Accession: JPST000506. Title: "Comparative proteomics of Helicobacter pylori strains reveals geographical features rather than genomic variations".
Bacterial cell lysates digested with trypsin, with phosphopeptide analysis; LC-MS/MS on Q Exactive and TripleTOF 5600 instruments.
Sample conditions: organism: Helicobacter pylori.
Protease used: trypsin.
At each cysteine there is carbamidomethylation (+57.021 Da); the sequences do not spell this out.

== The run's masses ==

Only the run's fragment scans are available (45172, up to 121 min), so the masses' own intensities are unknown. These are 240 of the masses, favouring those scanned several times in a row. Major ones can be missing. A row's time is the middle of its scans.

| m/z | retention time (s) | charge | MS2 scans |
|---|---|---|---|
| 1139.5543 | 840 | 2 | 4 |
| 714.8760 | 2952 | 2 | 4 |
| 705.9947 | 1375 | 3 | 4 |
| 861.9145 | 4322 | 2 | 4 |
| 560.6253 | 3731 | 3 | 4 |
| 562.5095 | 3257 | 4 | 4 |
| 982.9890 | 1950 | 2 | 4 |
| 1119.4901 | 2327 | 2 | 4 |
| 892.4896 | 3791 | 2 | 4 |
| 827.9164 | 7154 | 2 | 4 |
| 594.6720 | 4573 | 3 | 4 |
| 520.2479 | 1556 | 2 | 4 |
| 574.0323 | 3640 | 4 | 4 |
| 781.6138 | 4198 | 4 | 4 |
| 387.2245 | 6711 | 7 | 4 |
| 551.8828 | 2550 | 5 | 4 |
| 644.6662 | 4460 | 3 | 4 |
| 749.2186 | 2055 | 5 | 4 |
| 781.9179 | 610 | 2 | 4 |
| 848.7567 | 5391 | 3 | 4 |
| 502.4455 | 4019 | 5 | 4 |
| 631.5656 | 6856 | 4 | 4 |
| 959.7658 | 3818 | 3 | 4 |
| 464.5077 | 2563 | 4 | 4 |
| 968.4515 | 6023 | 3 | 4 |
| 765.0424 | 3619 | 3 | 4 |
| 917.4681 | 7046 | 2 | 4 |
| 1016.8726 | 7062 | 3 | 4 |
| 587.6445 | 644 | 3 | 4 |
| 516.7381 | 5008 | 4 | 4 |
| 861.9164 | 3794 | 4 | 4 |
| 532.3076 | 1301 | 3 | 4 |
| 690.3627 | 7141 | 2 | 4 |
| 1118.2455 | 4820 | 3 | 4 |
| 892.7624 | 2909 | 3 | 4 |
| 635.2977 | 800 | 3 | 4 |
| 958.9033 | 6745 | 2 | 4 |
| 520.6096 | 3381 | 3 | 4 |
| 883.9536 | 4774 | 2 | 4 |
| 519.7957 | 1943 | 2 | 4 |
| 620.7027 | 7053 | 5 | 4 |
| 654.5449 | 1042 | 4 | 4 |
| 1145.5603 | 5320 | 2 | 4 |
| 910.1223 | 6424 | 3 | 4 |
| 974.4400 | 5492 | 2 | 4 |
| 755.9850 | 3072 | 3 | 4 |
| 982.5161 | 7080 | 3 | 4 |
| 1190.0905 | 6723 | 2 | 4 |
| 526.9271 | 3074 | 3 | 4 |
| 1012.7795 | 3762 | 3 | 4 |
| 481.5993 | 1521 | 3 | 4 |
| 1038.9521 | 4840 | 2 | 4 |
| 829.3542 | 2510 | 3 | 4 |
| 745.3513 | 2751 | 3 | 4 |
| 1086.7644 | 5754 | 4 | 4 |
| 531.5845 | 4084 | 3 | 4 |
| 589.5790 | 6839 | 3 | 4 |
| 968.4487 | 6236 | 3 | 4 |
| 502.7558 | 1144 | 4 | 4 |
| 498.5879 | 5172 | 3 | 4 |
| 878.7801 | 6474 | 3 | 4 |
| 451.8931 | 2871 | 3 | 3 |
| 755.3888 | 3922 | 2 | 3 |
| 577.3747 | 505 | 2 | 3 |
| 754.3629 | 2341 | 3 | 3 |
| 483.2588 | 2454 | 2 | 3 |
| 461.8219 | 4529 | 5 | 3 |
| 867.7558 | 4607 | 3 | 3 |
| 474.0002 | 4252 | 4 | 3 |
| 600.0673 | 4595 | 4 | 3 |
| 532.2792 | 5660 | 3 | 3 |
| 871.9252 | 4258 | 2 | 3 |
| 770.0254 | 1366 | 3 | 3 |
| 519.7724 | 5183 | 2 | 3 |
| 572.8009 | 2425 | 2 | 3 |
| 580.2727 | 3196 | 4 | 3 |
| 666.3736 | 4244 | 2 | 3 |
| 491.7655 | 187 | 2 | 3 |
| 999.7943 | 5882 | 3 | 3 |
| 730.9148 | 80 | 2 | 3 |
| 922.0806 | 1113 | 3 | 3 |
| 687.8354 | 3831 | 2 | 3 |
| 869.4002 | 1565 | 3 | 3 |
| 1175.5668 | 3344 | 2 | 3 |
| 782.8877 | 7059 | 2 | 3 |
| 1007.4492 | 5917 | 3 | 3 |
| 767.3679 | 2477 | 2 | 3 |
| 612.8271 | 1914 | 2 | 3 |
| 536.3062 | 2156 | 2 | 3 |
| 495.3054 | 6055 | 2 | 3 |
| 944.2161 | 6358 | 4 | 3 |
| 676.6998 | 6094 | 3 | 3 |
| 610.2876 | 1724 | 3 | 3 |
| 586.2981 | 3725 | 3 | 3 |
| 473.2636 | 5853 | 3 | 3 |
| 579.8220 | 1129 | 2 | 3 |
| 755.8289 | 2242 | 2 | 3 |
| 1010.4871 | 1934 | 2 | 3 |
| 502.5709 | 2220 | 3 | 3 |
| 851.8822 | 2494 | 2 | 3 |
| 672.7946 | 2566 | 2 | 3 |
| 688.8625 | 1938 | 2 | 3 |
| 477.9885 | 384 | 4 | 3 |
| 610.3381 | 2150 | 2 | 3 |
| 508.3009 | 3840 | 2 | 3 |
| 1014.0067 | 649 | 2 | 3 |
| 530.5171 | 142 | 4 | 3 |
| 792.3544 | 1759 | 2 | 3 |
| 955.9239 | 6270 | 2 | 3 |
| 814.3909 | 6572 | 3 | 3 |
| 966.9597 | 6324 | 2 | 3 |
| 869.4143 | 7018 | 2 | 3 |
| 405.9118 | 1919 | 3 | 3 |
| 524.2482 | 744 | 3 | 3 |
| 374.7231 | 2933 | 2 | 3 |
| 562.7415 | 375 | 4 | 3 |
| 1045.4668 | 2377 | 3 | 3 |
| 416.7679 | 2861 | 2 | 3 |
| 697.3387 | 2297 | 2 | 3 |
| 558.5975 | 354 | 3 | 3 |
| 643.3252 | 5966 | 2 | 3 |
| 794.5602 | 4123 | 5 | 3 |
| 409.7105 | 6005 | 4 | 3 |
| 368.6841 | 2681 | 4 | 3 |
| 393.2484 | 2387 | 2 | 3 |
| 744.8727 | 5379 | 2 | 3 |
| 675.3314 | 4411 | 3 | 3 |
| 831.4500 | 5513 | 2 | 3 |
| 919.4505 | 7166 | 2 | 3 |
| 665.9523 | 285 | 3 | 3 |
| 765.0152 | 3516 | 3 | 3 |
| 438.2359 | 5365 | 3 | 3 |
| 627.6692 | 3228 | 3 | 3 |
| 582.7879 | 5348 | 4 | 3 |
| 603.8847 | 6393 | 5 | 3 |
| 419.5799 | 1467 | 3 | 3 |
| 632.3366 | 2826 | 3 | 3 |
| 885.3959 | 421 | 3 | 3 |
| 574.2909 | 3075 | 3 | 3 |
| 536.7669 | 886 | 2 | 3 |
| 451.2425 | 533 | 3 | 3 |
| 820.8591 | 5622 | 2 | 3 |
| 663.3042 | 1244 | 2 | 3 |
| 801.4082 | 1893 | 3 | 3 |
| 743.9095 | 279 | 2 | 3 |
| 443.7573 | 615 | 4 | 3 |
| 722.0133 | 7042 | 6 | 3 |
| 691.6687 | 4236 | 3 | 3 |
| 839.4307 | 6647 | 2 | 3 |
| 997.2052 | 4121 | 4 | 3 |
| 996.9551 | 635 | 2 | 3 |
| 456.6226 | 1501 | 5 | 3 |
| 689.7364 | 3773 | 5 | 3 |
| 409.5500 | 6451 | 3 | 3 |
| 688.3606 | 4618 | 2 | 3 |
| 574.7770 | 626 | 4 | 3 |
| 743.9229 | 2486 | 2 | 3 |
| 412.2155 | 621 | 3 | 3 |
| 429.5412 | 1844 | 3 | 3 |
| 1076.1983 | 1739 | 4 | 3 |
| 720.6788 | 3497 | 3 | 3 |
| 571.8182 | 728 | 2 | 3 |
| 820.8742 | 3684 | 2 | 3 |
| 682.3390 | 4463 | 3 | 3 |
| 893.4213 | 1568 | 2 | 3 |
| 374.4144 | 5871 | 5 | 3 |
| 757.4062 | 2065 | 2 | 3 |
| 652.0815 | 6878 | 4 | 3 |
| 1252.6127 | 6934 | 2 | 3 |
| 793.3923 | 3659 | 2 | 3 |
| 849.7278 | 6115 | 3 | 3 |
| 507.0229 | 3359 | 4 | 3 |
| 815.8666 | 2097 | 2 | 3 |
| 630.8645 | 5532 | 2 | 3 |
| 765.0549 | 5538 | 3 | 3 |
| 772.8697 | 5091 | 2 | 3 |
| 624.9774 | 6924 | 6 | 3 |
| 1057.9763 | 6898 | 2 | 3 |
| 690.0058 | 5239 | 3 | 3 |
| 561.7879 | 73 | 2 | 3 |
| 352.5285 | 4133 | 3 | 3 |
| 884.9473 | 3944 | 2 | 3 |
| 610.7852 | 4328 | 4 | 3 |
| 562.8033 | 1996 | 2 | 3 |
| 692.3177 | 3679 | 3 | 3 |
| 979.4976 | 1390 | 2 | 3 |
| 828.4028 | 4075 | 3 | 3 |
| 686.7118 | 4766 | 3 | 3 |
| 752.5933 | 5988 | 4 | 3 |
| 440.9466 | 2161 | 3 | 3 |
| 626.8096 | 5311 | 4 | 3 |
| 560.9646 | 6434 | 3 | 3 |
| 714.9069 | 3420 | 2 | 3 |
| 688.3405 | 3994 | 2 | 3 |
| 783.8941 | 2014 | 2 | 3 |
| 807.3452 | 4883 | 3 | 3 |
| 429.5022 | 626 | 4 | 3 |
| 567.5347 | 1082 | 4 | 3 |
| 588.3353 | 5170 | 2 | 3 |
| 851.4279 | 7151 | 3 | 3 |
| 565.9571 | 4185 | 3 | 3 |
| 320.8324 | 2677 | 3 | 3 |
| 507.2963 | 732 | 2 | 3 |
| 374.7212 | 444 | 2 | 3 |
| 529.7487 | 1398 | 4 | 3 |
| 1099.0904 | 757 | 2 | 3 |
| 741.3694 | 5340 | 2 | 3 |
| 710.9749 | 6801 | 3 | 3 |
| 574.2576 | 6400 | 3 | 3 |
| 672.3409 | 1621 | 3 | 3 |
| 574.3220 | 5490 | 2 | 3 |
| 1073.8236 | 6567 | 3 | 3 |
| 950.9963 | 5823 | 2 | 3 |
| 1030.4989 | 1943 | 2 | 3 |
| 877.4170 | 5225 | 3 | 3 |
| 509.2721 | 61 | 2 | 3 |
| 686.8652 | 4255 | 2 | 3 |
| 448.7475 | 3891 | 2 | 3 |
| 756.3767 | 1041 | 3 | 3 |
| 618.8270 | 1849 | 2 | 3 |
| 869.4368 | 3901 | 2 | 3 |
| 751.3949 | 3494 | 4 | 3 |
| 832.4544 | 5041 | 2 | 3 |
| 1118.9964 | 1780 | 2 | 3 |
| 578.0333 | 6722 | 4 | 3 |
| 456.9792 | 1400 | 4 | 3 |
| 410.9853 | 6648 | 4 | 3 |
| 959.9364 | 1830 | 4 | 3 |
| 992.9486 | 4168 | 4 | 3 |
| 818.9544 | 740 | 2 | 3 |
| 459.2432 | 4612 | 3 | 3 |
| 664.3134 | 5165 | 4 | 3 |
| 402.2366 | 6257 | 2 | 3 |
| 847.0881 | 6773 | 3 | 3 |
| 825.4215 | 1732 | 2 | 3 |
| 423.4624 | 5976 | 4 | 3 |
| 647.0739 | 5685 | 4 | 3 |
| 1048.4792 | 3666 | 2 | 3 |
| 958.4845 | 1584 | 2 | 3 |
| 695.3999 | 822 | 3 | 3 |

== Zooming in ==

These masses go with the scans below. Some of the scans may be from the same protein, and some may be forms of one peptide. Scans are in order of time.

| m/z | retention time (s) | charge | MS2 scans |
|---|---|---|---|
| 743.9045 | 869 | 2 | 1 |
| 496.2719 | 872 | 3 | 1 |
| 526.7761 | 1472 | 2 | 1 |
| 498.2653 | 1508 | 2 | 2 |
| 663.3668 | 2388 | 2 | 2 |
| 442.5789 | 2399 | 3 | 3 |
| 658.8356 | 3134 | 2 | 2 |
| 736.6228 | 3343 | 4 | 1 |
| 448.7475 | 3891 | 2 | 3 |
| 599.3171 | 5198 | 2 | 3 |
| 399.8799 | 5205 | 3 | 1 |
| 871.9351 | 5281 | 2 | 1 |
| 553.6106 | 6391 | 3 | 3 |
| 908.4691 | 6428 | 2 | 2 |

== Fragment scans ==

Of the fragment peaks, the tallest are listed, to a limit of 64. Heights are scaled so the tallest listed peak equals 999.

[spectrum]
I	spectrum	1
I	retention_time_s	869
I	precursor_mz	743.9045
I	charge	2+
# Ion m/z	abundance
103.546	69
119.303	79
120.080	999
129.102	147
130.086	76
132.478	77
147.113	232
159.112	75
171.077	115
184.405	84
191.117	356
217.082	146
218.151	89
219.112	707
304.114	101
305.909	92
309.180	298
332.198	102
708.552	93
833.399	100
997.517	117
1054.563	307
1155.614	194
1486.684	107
Interpreted peaks:
120.080: imm(F)
129.102: y1-H2O
130.086: y1-NH3
147.113: y1
191.117: a2
218.151: y2
219.112: b2
332.198: b3
1054.563: y12
1155.614: y13
Hits:
- FALTGGGTGGHLSIAK (confidence 90%)
Protein: UDP-N-acetylglucosamine--N-acetylmuramyl-(pentapeptide) pyrophosphoryl-undecaprenol N-acetylglucosamine transferase (murG, A0A4Y4WSV9)

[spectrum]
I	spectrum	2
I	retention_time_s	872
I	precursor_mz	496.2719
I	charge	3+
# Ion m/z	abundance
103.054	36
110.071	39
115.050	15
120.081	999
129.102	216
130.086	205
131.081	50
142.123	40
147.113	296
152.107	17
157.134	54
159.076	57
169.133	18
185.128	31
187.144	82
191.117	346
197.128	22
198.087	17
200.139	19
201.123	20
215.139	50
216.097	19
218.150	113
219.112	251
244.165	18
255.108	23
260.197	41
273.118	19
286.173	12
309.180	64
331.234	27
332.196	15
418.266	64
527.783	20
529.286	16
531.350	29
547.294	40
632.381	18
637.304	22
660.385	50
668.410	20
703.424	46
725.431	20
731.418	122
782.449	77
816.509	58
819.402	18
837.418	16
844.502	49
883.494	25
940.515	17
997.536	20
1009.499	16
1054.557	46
Same neutral mass as scan 1, in a different charge state and at about the same time. The peaks in common include scan 1's b2, b3, y1, y2 and y12.
Interpreted peaks:
110.071: imm(H)
115.050: int. GG
120.081: imm(F)
129.102: y1-H2O
130.086: y1-NH3
131.081: int. TG-CO
147.113: y1
157.134: int. AL-CO
159.076: int. TG
185.128: int. AL
187.144: int. LT-CO
191.117: a2
197.128: int. LT-H2O
198.087: int. TGG-H2O
200.139: y2-H2O
201.123: y2-NH3
215.139: int. LT
216.097: int. TGG
218.150: y2
219.112: b2
273.118: int. TGGG
331.234: y3
332.196: b3
418.266: y4
527.783: y12 2+
531.350: y5
547.294: b6
668.410: y6
725.431: y7
782.449: y8
819.402: b10
883.494: y9
940.515: y10
997.536: y11
1054.557: y12
Hits:
- FALTGGGTGGHLSIAK (confidence 99%)
Protein: UDP-N-acetylglucosamine--N-acetylmuramyl-(pentapeptide) pyrophosphoryl-undecaprenol N-acetylglucosamine transferase (murG, A0A4Y4WSV9)

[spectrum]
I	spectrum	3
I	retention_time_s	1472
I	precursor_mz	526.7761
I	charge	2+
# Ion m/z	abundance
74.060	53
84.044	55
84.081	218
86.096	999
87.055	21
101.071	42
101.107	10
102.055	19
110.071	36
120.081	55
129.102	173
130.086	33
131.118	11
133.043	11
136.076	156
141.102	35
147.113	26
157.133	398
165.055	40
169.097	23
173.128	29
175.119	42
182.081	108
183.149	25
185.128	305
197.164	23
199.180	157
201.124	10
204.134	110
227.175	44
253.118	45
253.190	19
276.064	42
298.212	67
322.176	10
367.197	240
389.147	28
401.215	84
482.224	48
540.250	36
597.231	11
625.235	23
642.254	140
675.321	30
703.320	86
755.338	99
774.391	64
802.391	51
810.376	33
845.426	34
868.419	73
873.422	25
Interpreted peaks: -
Hits: no peptide assigned

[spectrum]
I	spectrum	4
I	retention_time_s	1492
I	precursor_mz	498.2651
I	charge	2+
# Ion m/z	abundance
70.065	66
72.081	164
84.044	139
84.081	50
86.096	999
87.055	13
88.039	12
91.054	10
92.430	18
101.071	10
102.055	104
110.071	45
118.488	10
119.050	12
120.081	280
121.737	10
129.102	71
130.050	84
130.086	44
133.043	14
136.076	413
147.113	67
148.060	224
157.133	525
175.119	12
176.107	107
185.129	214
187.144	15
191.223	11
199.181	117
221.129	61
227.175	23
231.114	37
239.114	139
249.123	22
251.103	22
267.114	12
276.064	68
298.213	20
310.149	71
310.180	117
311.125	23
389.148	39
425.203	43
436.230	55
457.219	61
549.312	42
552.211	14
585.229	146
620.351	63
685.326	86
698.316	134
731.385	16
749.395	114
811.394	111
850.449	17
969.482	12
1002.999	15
Interpreted peaks:
84.081: imm(K-NH3)
86.096: imm(L/I)
88.039: imm(D)
129.102: y1-H2O
130.086: y1-NH3
133.043: imm(C(cam))
136.076: imm(Y)
147.113: y1
157.133: a2
185.129: b2
199.181: int. LL-CO
227.175: int. LL
276.064: int. CD
298.213: b3
310.180: y2
389.148: int. ICD
425.203: y3
552.211: int. ICDY
585.229: y4
698.316: y5
811.394: y6
Hits:
- ALLICDYK (confidence 99%)
Protein: Large ribosomal subunit protein uL10 (rplJ, P56036)

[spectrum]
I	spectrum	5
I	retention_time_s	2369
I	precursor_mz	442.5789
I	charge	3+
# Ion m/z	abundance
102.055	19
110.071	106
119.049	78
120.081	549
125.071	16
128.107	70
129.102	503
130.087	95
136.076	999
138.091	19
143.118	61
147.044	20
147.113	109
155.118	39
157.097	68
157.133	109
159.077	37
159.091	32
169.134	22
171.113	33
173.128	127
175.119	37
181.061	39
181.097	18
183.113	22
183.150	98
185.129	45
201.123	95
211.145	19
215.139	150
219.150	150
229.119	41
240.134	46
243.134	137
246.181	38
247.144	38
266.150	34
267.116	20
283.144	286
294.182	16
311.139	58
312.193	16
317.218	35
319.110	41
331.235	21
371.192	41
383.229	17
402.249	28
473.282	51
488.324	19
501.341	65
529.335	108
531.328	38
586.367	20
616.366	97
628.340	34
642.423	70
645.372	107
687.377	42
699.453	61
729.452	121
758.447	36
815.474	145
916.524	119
Interpreted peaks:
120.081: imm(F)
129.102: y1-H2O
130.087: y1-NH3
136.076: imm(Y)
143.118: int. GL-CO
147.113: y1
159.077: int. TG
171.113: int. GL
173.128: int. VT-CO
183.113: int. VT-H2O
201.123: int. VT
219.150: int. FV-CO
229.119: int. LD
247.144: int. FV
283.144: a2
311.139: b2
628.340: y5-NH3
645.372: y5
758.447: y6
815.474: y7
916.524: y8
Hits:
- YFVTGLDNLRK (confidence 99%)
Protein: Large ribosomal subunit protein uL10 (rplJ, P56036)

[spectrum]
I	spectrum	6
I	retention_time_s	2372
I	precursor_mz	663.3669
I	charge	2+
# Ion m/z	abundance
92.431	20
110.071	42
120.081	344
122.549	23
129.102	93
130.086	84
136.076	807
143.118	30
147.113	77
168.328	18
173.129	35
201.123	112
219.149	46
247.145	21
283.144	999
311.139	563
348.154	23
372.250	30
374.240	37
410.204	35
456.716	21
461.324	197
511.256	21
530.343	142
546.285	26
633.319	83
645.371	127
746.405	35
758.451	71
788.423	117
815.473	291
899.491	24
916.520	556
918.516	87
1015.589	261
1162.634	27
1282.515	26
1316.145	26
Same neutral mass as scan 5, at another charge and at about the same time. The peaks in common include scan 5's b2, y1, y5, y6, y7 and y8.
Interpreted peaks:
120.081: imm(F)
129.102: y1-H2O
130.086: y1-NH3
136.076: imm(Y)
147.113: y1
173.129: int. VT-CO
201.123: int. VT
219.149: int. FV-CO
247.145: int. FV
283.144: a2
311.139: b2
410.204: b3
511.256: b4
530.343: y4
645.371: y5
758.451: y6
815.473: y7
899.491: y8-NH3
916.520: y8
1015.589: y9
Hits:
- YFVTGLDNLRK (confidence 99%)
Protein: Large ribosomal subunit protein uL10 (rplJ, P56036)

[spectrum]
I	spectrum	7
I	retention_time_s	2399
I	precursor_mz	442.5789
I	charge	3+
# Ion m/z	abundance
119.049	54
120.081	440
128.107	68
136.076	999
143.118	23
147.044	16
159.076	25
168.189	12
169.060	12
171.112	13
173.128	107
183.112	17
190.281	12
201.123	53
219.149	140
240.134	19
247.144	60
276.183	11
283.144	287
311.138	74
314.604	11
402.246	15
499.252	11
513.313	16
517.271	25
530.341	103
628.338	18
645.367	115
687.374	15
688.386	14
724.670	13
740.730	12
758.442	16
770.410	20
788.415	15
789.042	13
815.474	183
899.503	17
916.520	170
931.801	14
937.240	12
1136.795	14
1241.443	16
The same precursor as scan 5. Recurring here: that scan's b2, y5, y7 and y8.
Interpreted peaks:
120.081: imm(F)
136.076: imm(Y)
143.118: int. GL-CO
159.076: int. TG
171.112: int. GL
173.128: int. VT-CO
183.112: int. VT-H2O
201.123: int. VT
219.149: int. FV-CO
247.144: int. FV
283.144: a2
311.138: b2
513.313: y4-NH3
530.341: y4
628.338: y5-NH3
645.367: y5
815.474: y7
916.520: y8
Hits:
- YFVTGLDNLRK (confidence 99%)
Protein: Large ribosomal subunit protein uL10 (rplJ, P56036)

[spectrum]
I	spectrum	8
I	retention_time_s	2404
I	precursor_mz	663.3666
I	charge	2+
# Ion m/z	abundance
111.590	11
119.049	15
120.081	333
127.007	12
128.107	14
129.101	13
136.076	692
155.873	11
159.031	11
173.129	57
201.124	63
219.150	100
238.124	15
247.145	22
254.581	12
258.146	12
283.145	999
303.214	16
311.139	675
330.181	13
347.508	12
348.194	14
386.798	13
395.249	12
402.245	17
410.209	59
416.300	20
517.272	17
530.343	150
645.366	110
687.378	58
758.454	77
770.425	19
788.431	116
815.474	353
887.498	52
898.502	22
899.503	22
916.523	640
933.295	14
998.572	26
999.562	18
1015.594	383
The same precursor as scan 6. Shared peaks include that scan's b2, b3, y4, y5, y6, y7, y8 and y9.
Interpreted peaks:
120.081: imm(F)
129.101: y1-H2O
136.076: imm(Y)
173.129: int. VT-CO
201.124: int. VT
219.150: int. FV-CO
247.145: int. FV
258.146: int. VTG
283.145: a2
303.214: y2
311.139: b2
330.181: int. FVT-H2O
348.194: int. FVT
410.209: b3
416.300: y3
530.343: y4
645.366: y5
758.454: y6
815.474: y7
899.503: y8-NH3
916.523: y8
998.572: y9-NH3
1015.594: y9
Hits:
- YFVTGLDNLRK (confidence 99%)
Protein: Large ribosomal subunit protein uL10 (rplJ, P56036)

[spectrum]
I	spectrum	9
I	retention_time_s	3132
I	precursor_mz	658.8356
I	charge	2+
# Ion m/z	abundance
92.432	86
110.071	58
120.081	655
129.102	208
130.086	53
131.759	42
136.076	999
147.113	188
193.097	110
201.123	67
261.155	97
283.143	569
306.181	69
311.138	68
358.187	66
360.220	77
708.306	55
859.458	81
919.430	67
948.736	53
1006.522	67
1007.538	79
Interpreted peaks:
120.081: imm(F)
129.102: y1-H2O
130.086: y1-NH3
136.076: imm(Y)
147.113: y1
261.155: y2
283.143: a2
311.138: b2
360.220: y3
859.458: y8
1006.522: y9
Hits:
- YFFNTQGVVNK (confidence 99%)
Protein: UDP-N-acetylglucosamine--N-acetylmuramyl-(pentapeptide) pyrophosphoryl-undecaprenol N-acetylglucosamine transferase (murG, A0A4Y4WSV9)

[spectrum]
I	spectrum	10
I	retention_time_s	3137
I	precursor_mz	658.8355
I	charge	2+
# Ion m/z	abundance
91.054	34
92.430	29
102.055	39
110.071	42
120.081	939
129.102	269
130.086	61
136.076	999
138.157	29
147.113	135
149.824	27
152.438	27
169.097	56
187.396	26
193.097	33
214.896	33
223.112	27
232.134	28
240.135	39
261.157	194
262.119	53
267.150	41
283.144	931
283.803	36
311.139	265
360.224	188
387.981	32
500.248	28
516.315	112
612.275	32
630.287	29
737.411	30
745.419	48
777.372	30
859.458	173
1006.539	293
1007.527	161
The same precursor as scan 9 and at about the same time. Recurring here: scan 9's b2, y1, y2, y3, y8 and y9.
Interpreted peaks:
120.081: imm(F)
129.102: y1-H2O
130.086: y1-NH3
136.076: imm(Y)
147.113: y1
261.157: y2
262.119: int. FN
283.144: a2
311.139: b2
360.224: y3
516.315: y5
745.419: y7
859.458: y8
1006.539: y9
Hits:
- YFFNTQGVVNK (confidence 99%)
Protein: UDP-N-acetylglucosamine--N-acetylmuramyl-(pentapeptide) pyrophosphoryl-undecaprenol N-acetylglucosamine transferase (murG, A0A4Y4WSV9)

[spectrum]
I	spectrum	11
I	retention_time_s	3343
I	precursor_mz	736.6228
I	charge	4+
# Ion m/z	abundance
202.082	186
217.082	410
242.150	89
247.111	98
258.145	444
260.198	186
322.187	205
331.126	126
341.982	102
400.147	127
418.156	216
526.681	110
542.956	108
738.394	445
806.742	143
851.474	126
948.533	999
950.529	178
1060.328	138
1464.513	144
Interpreted peaks: -
Hits: no reliable match

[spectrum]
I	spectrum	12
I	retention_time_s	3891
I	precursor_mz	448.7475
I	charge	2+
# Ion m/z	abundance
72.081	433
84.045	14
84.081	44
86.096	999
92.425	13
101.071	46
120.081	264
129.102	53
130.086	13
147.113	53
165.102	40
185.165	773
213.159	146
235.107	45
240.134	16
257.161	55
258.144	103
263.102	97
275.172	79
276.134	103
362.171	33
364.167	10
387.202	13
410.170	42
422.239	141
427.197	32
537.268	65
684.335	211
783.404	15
Interpreted peaks:
72.081: imm(V)
84.045: imm(Q-NH3)
84.081: imm(K-NH3)
86.096: imm(L/I)
101.071: imm(Q)
120.081: imm(F)
129.102: y1-H2O
130.086: y1-NH3
147.113: y1
185.165: a2
213.159: b2
235.107: int. FD-CO
257.161: y2-H2O
258.144: y2-NH3
263.102: int. FD
275.172: y2
276.134: int. FQ
362.171: int. VFD
410.170: int. FDF
422.239: y3
537.268: y4
684.335: y5
783.404: y6
Hits:
- LVFDFQK (confidence 99%)
Protein: Large ribosomal subunit protein uL10 (rplJ, P56036)

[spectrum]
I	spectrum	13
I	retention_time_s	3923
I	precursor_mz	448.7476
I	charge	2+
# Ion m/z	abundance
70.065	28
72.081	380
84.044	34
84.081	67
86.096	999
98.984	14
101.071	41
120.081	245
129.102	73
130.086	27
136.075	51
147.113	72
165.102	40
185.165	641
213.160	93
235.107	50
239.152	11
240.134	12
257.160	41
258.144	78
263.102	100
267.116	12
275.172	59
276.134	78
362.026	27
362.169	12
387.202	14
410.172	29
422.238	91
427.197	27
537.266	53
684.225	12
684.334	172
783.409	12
The same precursor as scan 12. The peaks in common include that scan's b2, y1, y2, y3, y4, y5 and y6.
Interpreted peaks:
72.081: imm(V)
84.044: imm(Q-NH3)
84.081: imm(K-NH3)
86.096: imm(L/I)
101.071: imm(Q)
120.081: imm(F)
129.102: y1-H2O
130.086: y1-NH3
147.113: y1
185.165: a2
213.160: b2
235.107: int. FD-CO
257.160: y2-H2O
258.144: y2-NH3
263.102: int. FD
275.172: y2
276.134: int. FQ
362.169: int. VFD
410.172: int. FDF
422.238: y3
537.266: y4
684.334: y5
783.409: y6
Hits:
- LVFDFQK (confidence 99%)
Protein: Large ribosomal subunit protein uL10 (rplJ, P56036)

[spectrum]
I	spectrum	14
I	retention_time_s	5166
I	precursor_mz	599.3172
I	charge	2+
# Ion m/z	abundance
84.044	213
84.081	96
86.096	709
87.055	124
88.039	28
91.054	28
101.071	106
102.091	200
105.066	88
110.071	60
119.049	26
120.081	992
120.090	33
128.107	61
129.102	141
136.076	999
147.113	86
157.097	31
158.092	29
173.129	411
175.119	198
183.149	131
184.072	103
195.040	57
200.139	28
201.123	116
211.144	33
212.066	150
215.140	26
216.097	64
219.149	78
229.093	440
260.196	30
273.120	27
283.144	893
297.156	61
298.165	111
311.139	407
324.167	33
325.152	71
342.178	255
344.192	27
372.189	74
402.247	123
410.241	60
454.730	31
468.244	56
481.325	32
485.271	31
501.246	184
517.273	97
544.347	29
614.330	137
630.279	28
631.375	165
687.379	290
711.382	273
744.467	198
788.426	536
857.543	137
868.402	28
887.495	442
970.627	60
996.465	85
Against scan 5, the neutral mass is about 128.10 Da lighter. Recurring here: scan 5's b2. Moved by the same mass: scan 5's y5 to 517.273 (y4 here), y7 to 687.379 (y6 here), y8 to 788.426 (y7 here).
Interpreted peaks:
86.096: imm(L/I)
87.055: imm(N)
88.039: imm(D)
120.081: imm(F)
136.076: imm(Y)
158.092: y1-NH3
173.129: int. VT-CO
175.119: y1
201.123: int. VT
283.144: a2
311.139: b2
344.192: y6 2+
402.247: y3
517.273: y4
687.379: y6
788.426: y7
887.495: y8
Hits:
- YFVTGLDNLR (confidence 99%)
Protein: Large ribosomal subunit protein uL10 (rplJ, P56036)

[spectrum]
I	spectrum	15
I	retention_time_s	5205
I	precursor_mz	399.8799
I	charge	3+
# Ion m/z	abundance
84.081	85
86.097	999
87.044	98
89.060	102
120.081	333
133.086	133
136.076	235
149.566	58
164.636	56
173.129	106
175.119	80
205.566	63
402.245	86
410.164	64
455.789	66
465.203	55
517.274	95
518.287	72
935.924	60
Same neutral mass as scan 14, in a different charge state. The peaks in common include scan 14's y1, y3 and y4.
Interpreted peaks:
86.097: imm(L/I)
120.081: imm(F)
136.076: imm(Y)
175.119: y1
402.245: y3
517.274: y4
Hits:
- YFVTGLDNLR (confidence 90%)
Protein: Large ribosomal subunit protein uL10 (rplJ, P56036)

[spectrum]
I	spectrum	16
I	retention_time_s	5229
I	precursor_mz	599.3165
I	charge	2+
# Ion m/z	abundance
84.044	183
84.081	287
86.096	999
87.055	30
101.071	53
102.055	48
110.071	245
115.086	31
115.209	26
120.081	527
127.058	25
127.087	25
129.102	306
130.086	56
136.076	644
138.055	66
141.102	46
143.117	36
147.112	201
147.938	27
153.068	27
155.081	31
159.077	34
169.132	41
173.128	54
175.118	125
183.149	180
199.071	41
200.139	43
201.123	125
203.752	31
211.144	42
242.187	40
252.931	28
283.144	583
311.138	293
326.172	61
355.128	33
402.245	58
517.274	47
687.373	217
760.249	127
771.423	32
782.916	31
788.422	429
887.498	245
Same neutral mass as scan 15, at another charge and at about the same time. Recurring here: that scan's y1, y3 and y4.
Interpreted peaks:
86.096: imm(L/I)
87.055: imm(N)
120.081: imm(F)
136.076: imm(Y)
159.077: int. TG
173.128: int. VT-CO
175.118: y1
201.123: int. VT
283.144: a2
311.138: b2
402.245: y3
517.274: y4
687.373: y6
788.422: y7
887.498: y8
Hits:
- YFVTGLDNLR (confidence 99%)
Protein: Large ribosomal subunit protein uL10 (rplJ, P56036)

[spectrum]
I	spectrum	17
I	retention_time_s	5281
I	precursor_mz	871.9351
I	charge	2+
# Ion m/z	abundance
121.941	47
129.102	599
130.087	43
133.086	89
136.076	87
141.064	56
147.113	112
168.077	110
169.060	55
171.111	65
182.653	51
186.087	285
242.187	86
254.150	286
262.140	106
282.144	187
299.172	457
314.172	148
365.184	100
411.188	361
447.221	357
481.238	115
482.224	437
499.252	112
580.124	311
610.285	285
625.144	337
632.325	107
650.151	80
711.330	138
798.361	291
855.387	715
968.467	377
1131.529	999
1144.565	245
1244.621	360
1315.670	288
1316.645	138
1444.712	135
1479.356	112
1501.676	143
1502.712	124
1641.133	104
Interpreted peaks:
129.102: y1-H2O
130.087: y1-NH3
136.076: imm(Y)
147.113: y1
168.077: b2-H2O
169.060: b2-NH3
171.111: int. GI
186.087: b2
262.140: y2
282.144: b3-NH3
299.172: b3
314.172: int. IEA
411.188: b4-NH3
447.221: y4
481.238: b5-H2O
482.224: b5-NH3
499.252: b5
610.285: y5
711.330: y6
798.361: y7
855.387: y8
968.467: y9
1131.529: y10
1244.621: y11
1315.670: y12
1444.712: y13
Hits:
- QGIEAIYLGSTYGQDK (confidence 99%)
Protein: UDP-N-acetylglucosamine--N-acetylmuramyl-(pentapeptide) pyrophosphoryl-undecaprenol N-acetylglucosamine transferase (murG, A0A4Y4WSV9)

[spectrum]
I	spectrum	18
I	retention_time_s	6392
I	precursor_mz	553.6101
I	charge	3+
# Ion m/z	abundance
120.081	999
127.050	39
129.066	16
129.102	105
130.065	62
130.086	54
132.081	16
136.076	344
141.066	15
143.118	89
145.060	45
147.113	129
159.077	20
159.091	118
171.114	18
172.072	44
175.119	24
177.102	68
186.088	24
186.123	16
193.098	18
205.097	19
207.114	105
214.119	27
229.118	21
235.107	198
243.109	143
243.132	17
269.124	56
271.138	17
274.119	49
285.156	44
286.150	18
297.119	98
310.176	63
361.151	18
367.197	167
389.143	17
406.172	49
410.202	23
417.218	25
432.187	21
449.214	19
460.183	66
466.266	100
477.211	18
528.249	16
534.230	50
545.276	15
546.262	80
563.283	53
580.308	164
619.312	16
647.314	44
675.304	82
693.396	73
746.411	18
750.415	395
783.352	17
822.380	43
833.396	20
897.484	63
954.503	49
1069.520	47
Interpreted peaks: -
Hits: unknown
A peptide near this m/z would explain some peaks: DFDRIWFEENQR (3+, m/z 552.26): y1 175.119, y3 417.218, b4 534.230, y4 546.262, b5 647.314, y5 675.304, y6 822.380, b6 833.396

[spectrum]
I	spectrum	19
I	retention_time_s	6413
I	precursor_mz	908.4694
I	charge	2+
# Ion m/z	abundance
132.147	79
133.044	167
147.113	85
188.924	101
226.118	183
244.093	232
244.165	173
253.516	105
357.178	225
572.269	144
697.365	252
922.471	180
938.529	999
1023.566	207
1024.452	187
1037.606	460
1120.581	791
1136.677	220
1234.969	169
Interpreted peaks:
133.044: imm(C(cam))
147.113: y1
226.118: int. PQ
244.093: b2
244.165: y2
357.178: b3
938.529: y8
1037.606: y9
1136.677: y10
Hits:
- ENLCYVVPQNELLPK (confidence 99%)
Protein: UDP-N-acetylglucosamine--N-acetylmuramyl-(pentapeptide) pyrophosphoryl-undecaprenol N-acetylglucosamine transferase (murG, A0A4Y4WSV9)

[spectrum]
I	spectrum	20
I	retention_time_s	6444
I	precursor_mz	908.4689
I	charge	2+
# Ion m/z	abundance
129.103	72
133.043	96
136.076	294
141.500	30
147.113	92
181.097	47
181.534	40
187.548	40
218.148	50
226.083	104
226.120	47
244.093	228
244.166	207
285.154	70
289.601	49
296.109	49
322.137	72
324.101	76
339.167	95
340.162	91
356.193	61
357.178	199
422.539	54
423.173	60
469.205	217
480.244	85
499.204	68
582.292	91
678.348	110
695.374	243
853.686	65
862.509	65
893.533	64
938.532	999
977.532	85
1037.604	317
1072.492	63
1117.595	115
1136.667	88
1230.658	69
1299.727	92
Same precursor as scan 19. Recurring here: scan 19's b2, b3, y1, y2, y8, y9 and y10.
Interpreted peaks:
129.103: y1-H2O
133.043: imm(C(cam))
136.076: imm(Y)
147.113: y1
226.083: b2-H2O
226.120: int. PQ
244.093: b2
244.166: y2
296.109: int. CY-CO
324.101: int. CY
339.167: b3-H2O
340.162: int. PQN
357.178: b3
423.173: int. CYV
469.205: int. PQNE
582.292: int. PQNEL
695.374: int. PQNELL
938.532: y8
1037.604: y9
1136.667: y10
1299.727: y11
Hits:
- ENLCYVVPQNELLPK (confidence 99%)
Protein: UDP-N-acetylglucosamine--N-acetylmuramyl-(pentapeptide) pyrophosphoryl-undecaprenol N-acetylglucosamine transferase (murG, A0A4Y4WSV9)

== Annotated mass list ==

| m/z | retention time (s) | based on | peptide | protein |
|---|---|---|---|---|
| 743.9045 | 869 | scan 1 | FALTGGGTGGHLSIAK | murG |
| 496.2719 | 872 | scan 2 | FALTGGGTGGHLSIAK | murG |
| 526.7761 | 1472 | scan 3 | not assigned | - |
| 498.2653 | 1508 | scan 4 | ALLICDYK | rplJ |
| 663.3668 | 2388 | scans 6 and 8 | YFVTGLDNLRK | rplJ |
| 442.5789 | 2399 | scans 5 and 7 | YFVTGLDNLRK | rplJ |
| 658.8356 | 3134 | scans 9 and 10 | YFFNTQGVVNK | murG |
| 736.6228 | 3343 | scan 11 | not assigned | - |
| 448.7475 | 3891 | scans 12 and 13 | LVFDFQK | rplJ |
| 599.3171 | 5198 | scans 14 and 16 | YFVTGLDNLR | rplJ |
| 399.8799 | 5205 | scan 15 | YFVTGLDNLR | rplJ |
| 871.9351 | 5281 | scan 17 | QGIEAIYLGSTYGQDK | murG |
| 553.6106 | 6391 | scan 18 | not assigned | - |
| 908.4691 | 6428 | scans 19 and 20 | ENLCYVVPQNELLPK | murG |

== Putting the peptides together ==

- Scans 1, 2, 9, 10, 17, 19 and 20: 4 peptides of UDP-N-acetylglucosamine--N-acetylmuramyl-(pentapeptide) pyrophosphoryl-undecaprenol N-acetylglucosamine transferase (murG, A0A4Y4WSV9). These scans cover residues 3-18, 27-42, 55-65 and 293-307 of its 353 residues.
- Scans 4, 5, 6, 7, 8, 12, 13, 14, 15 and 16: 4 peptides of Large ribosomal subunit protein uL10 (rplJ, P56036). These scans cover residues 26-33, 94-100 and 149-159 of its 164 residues.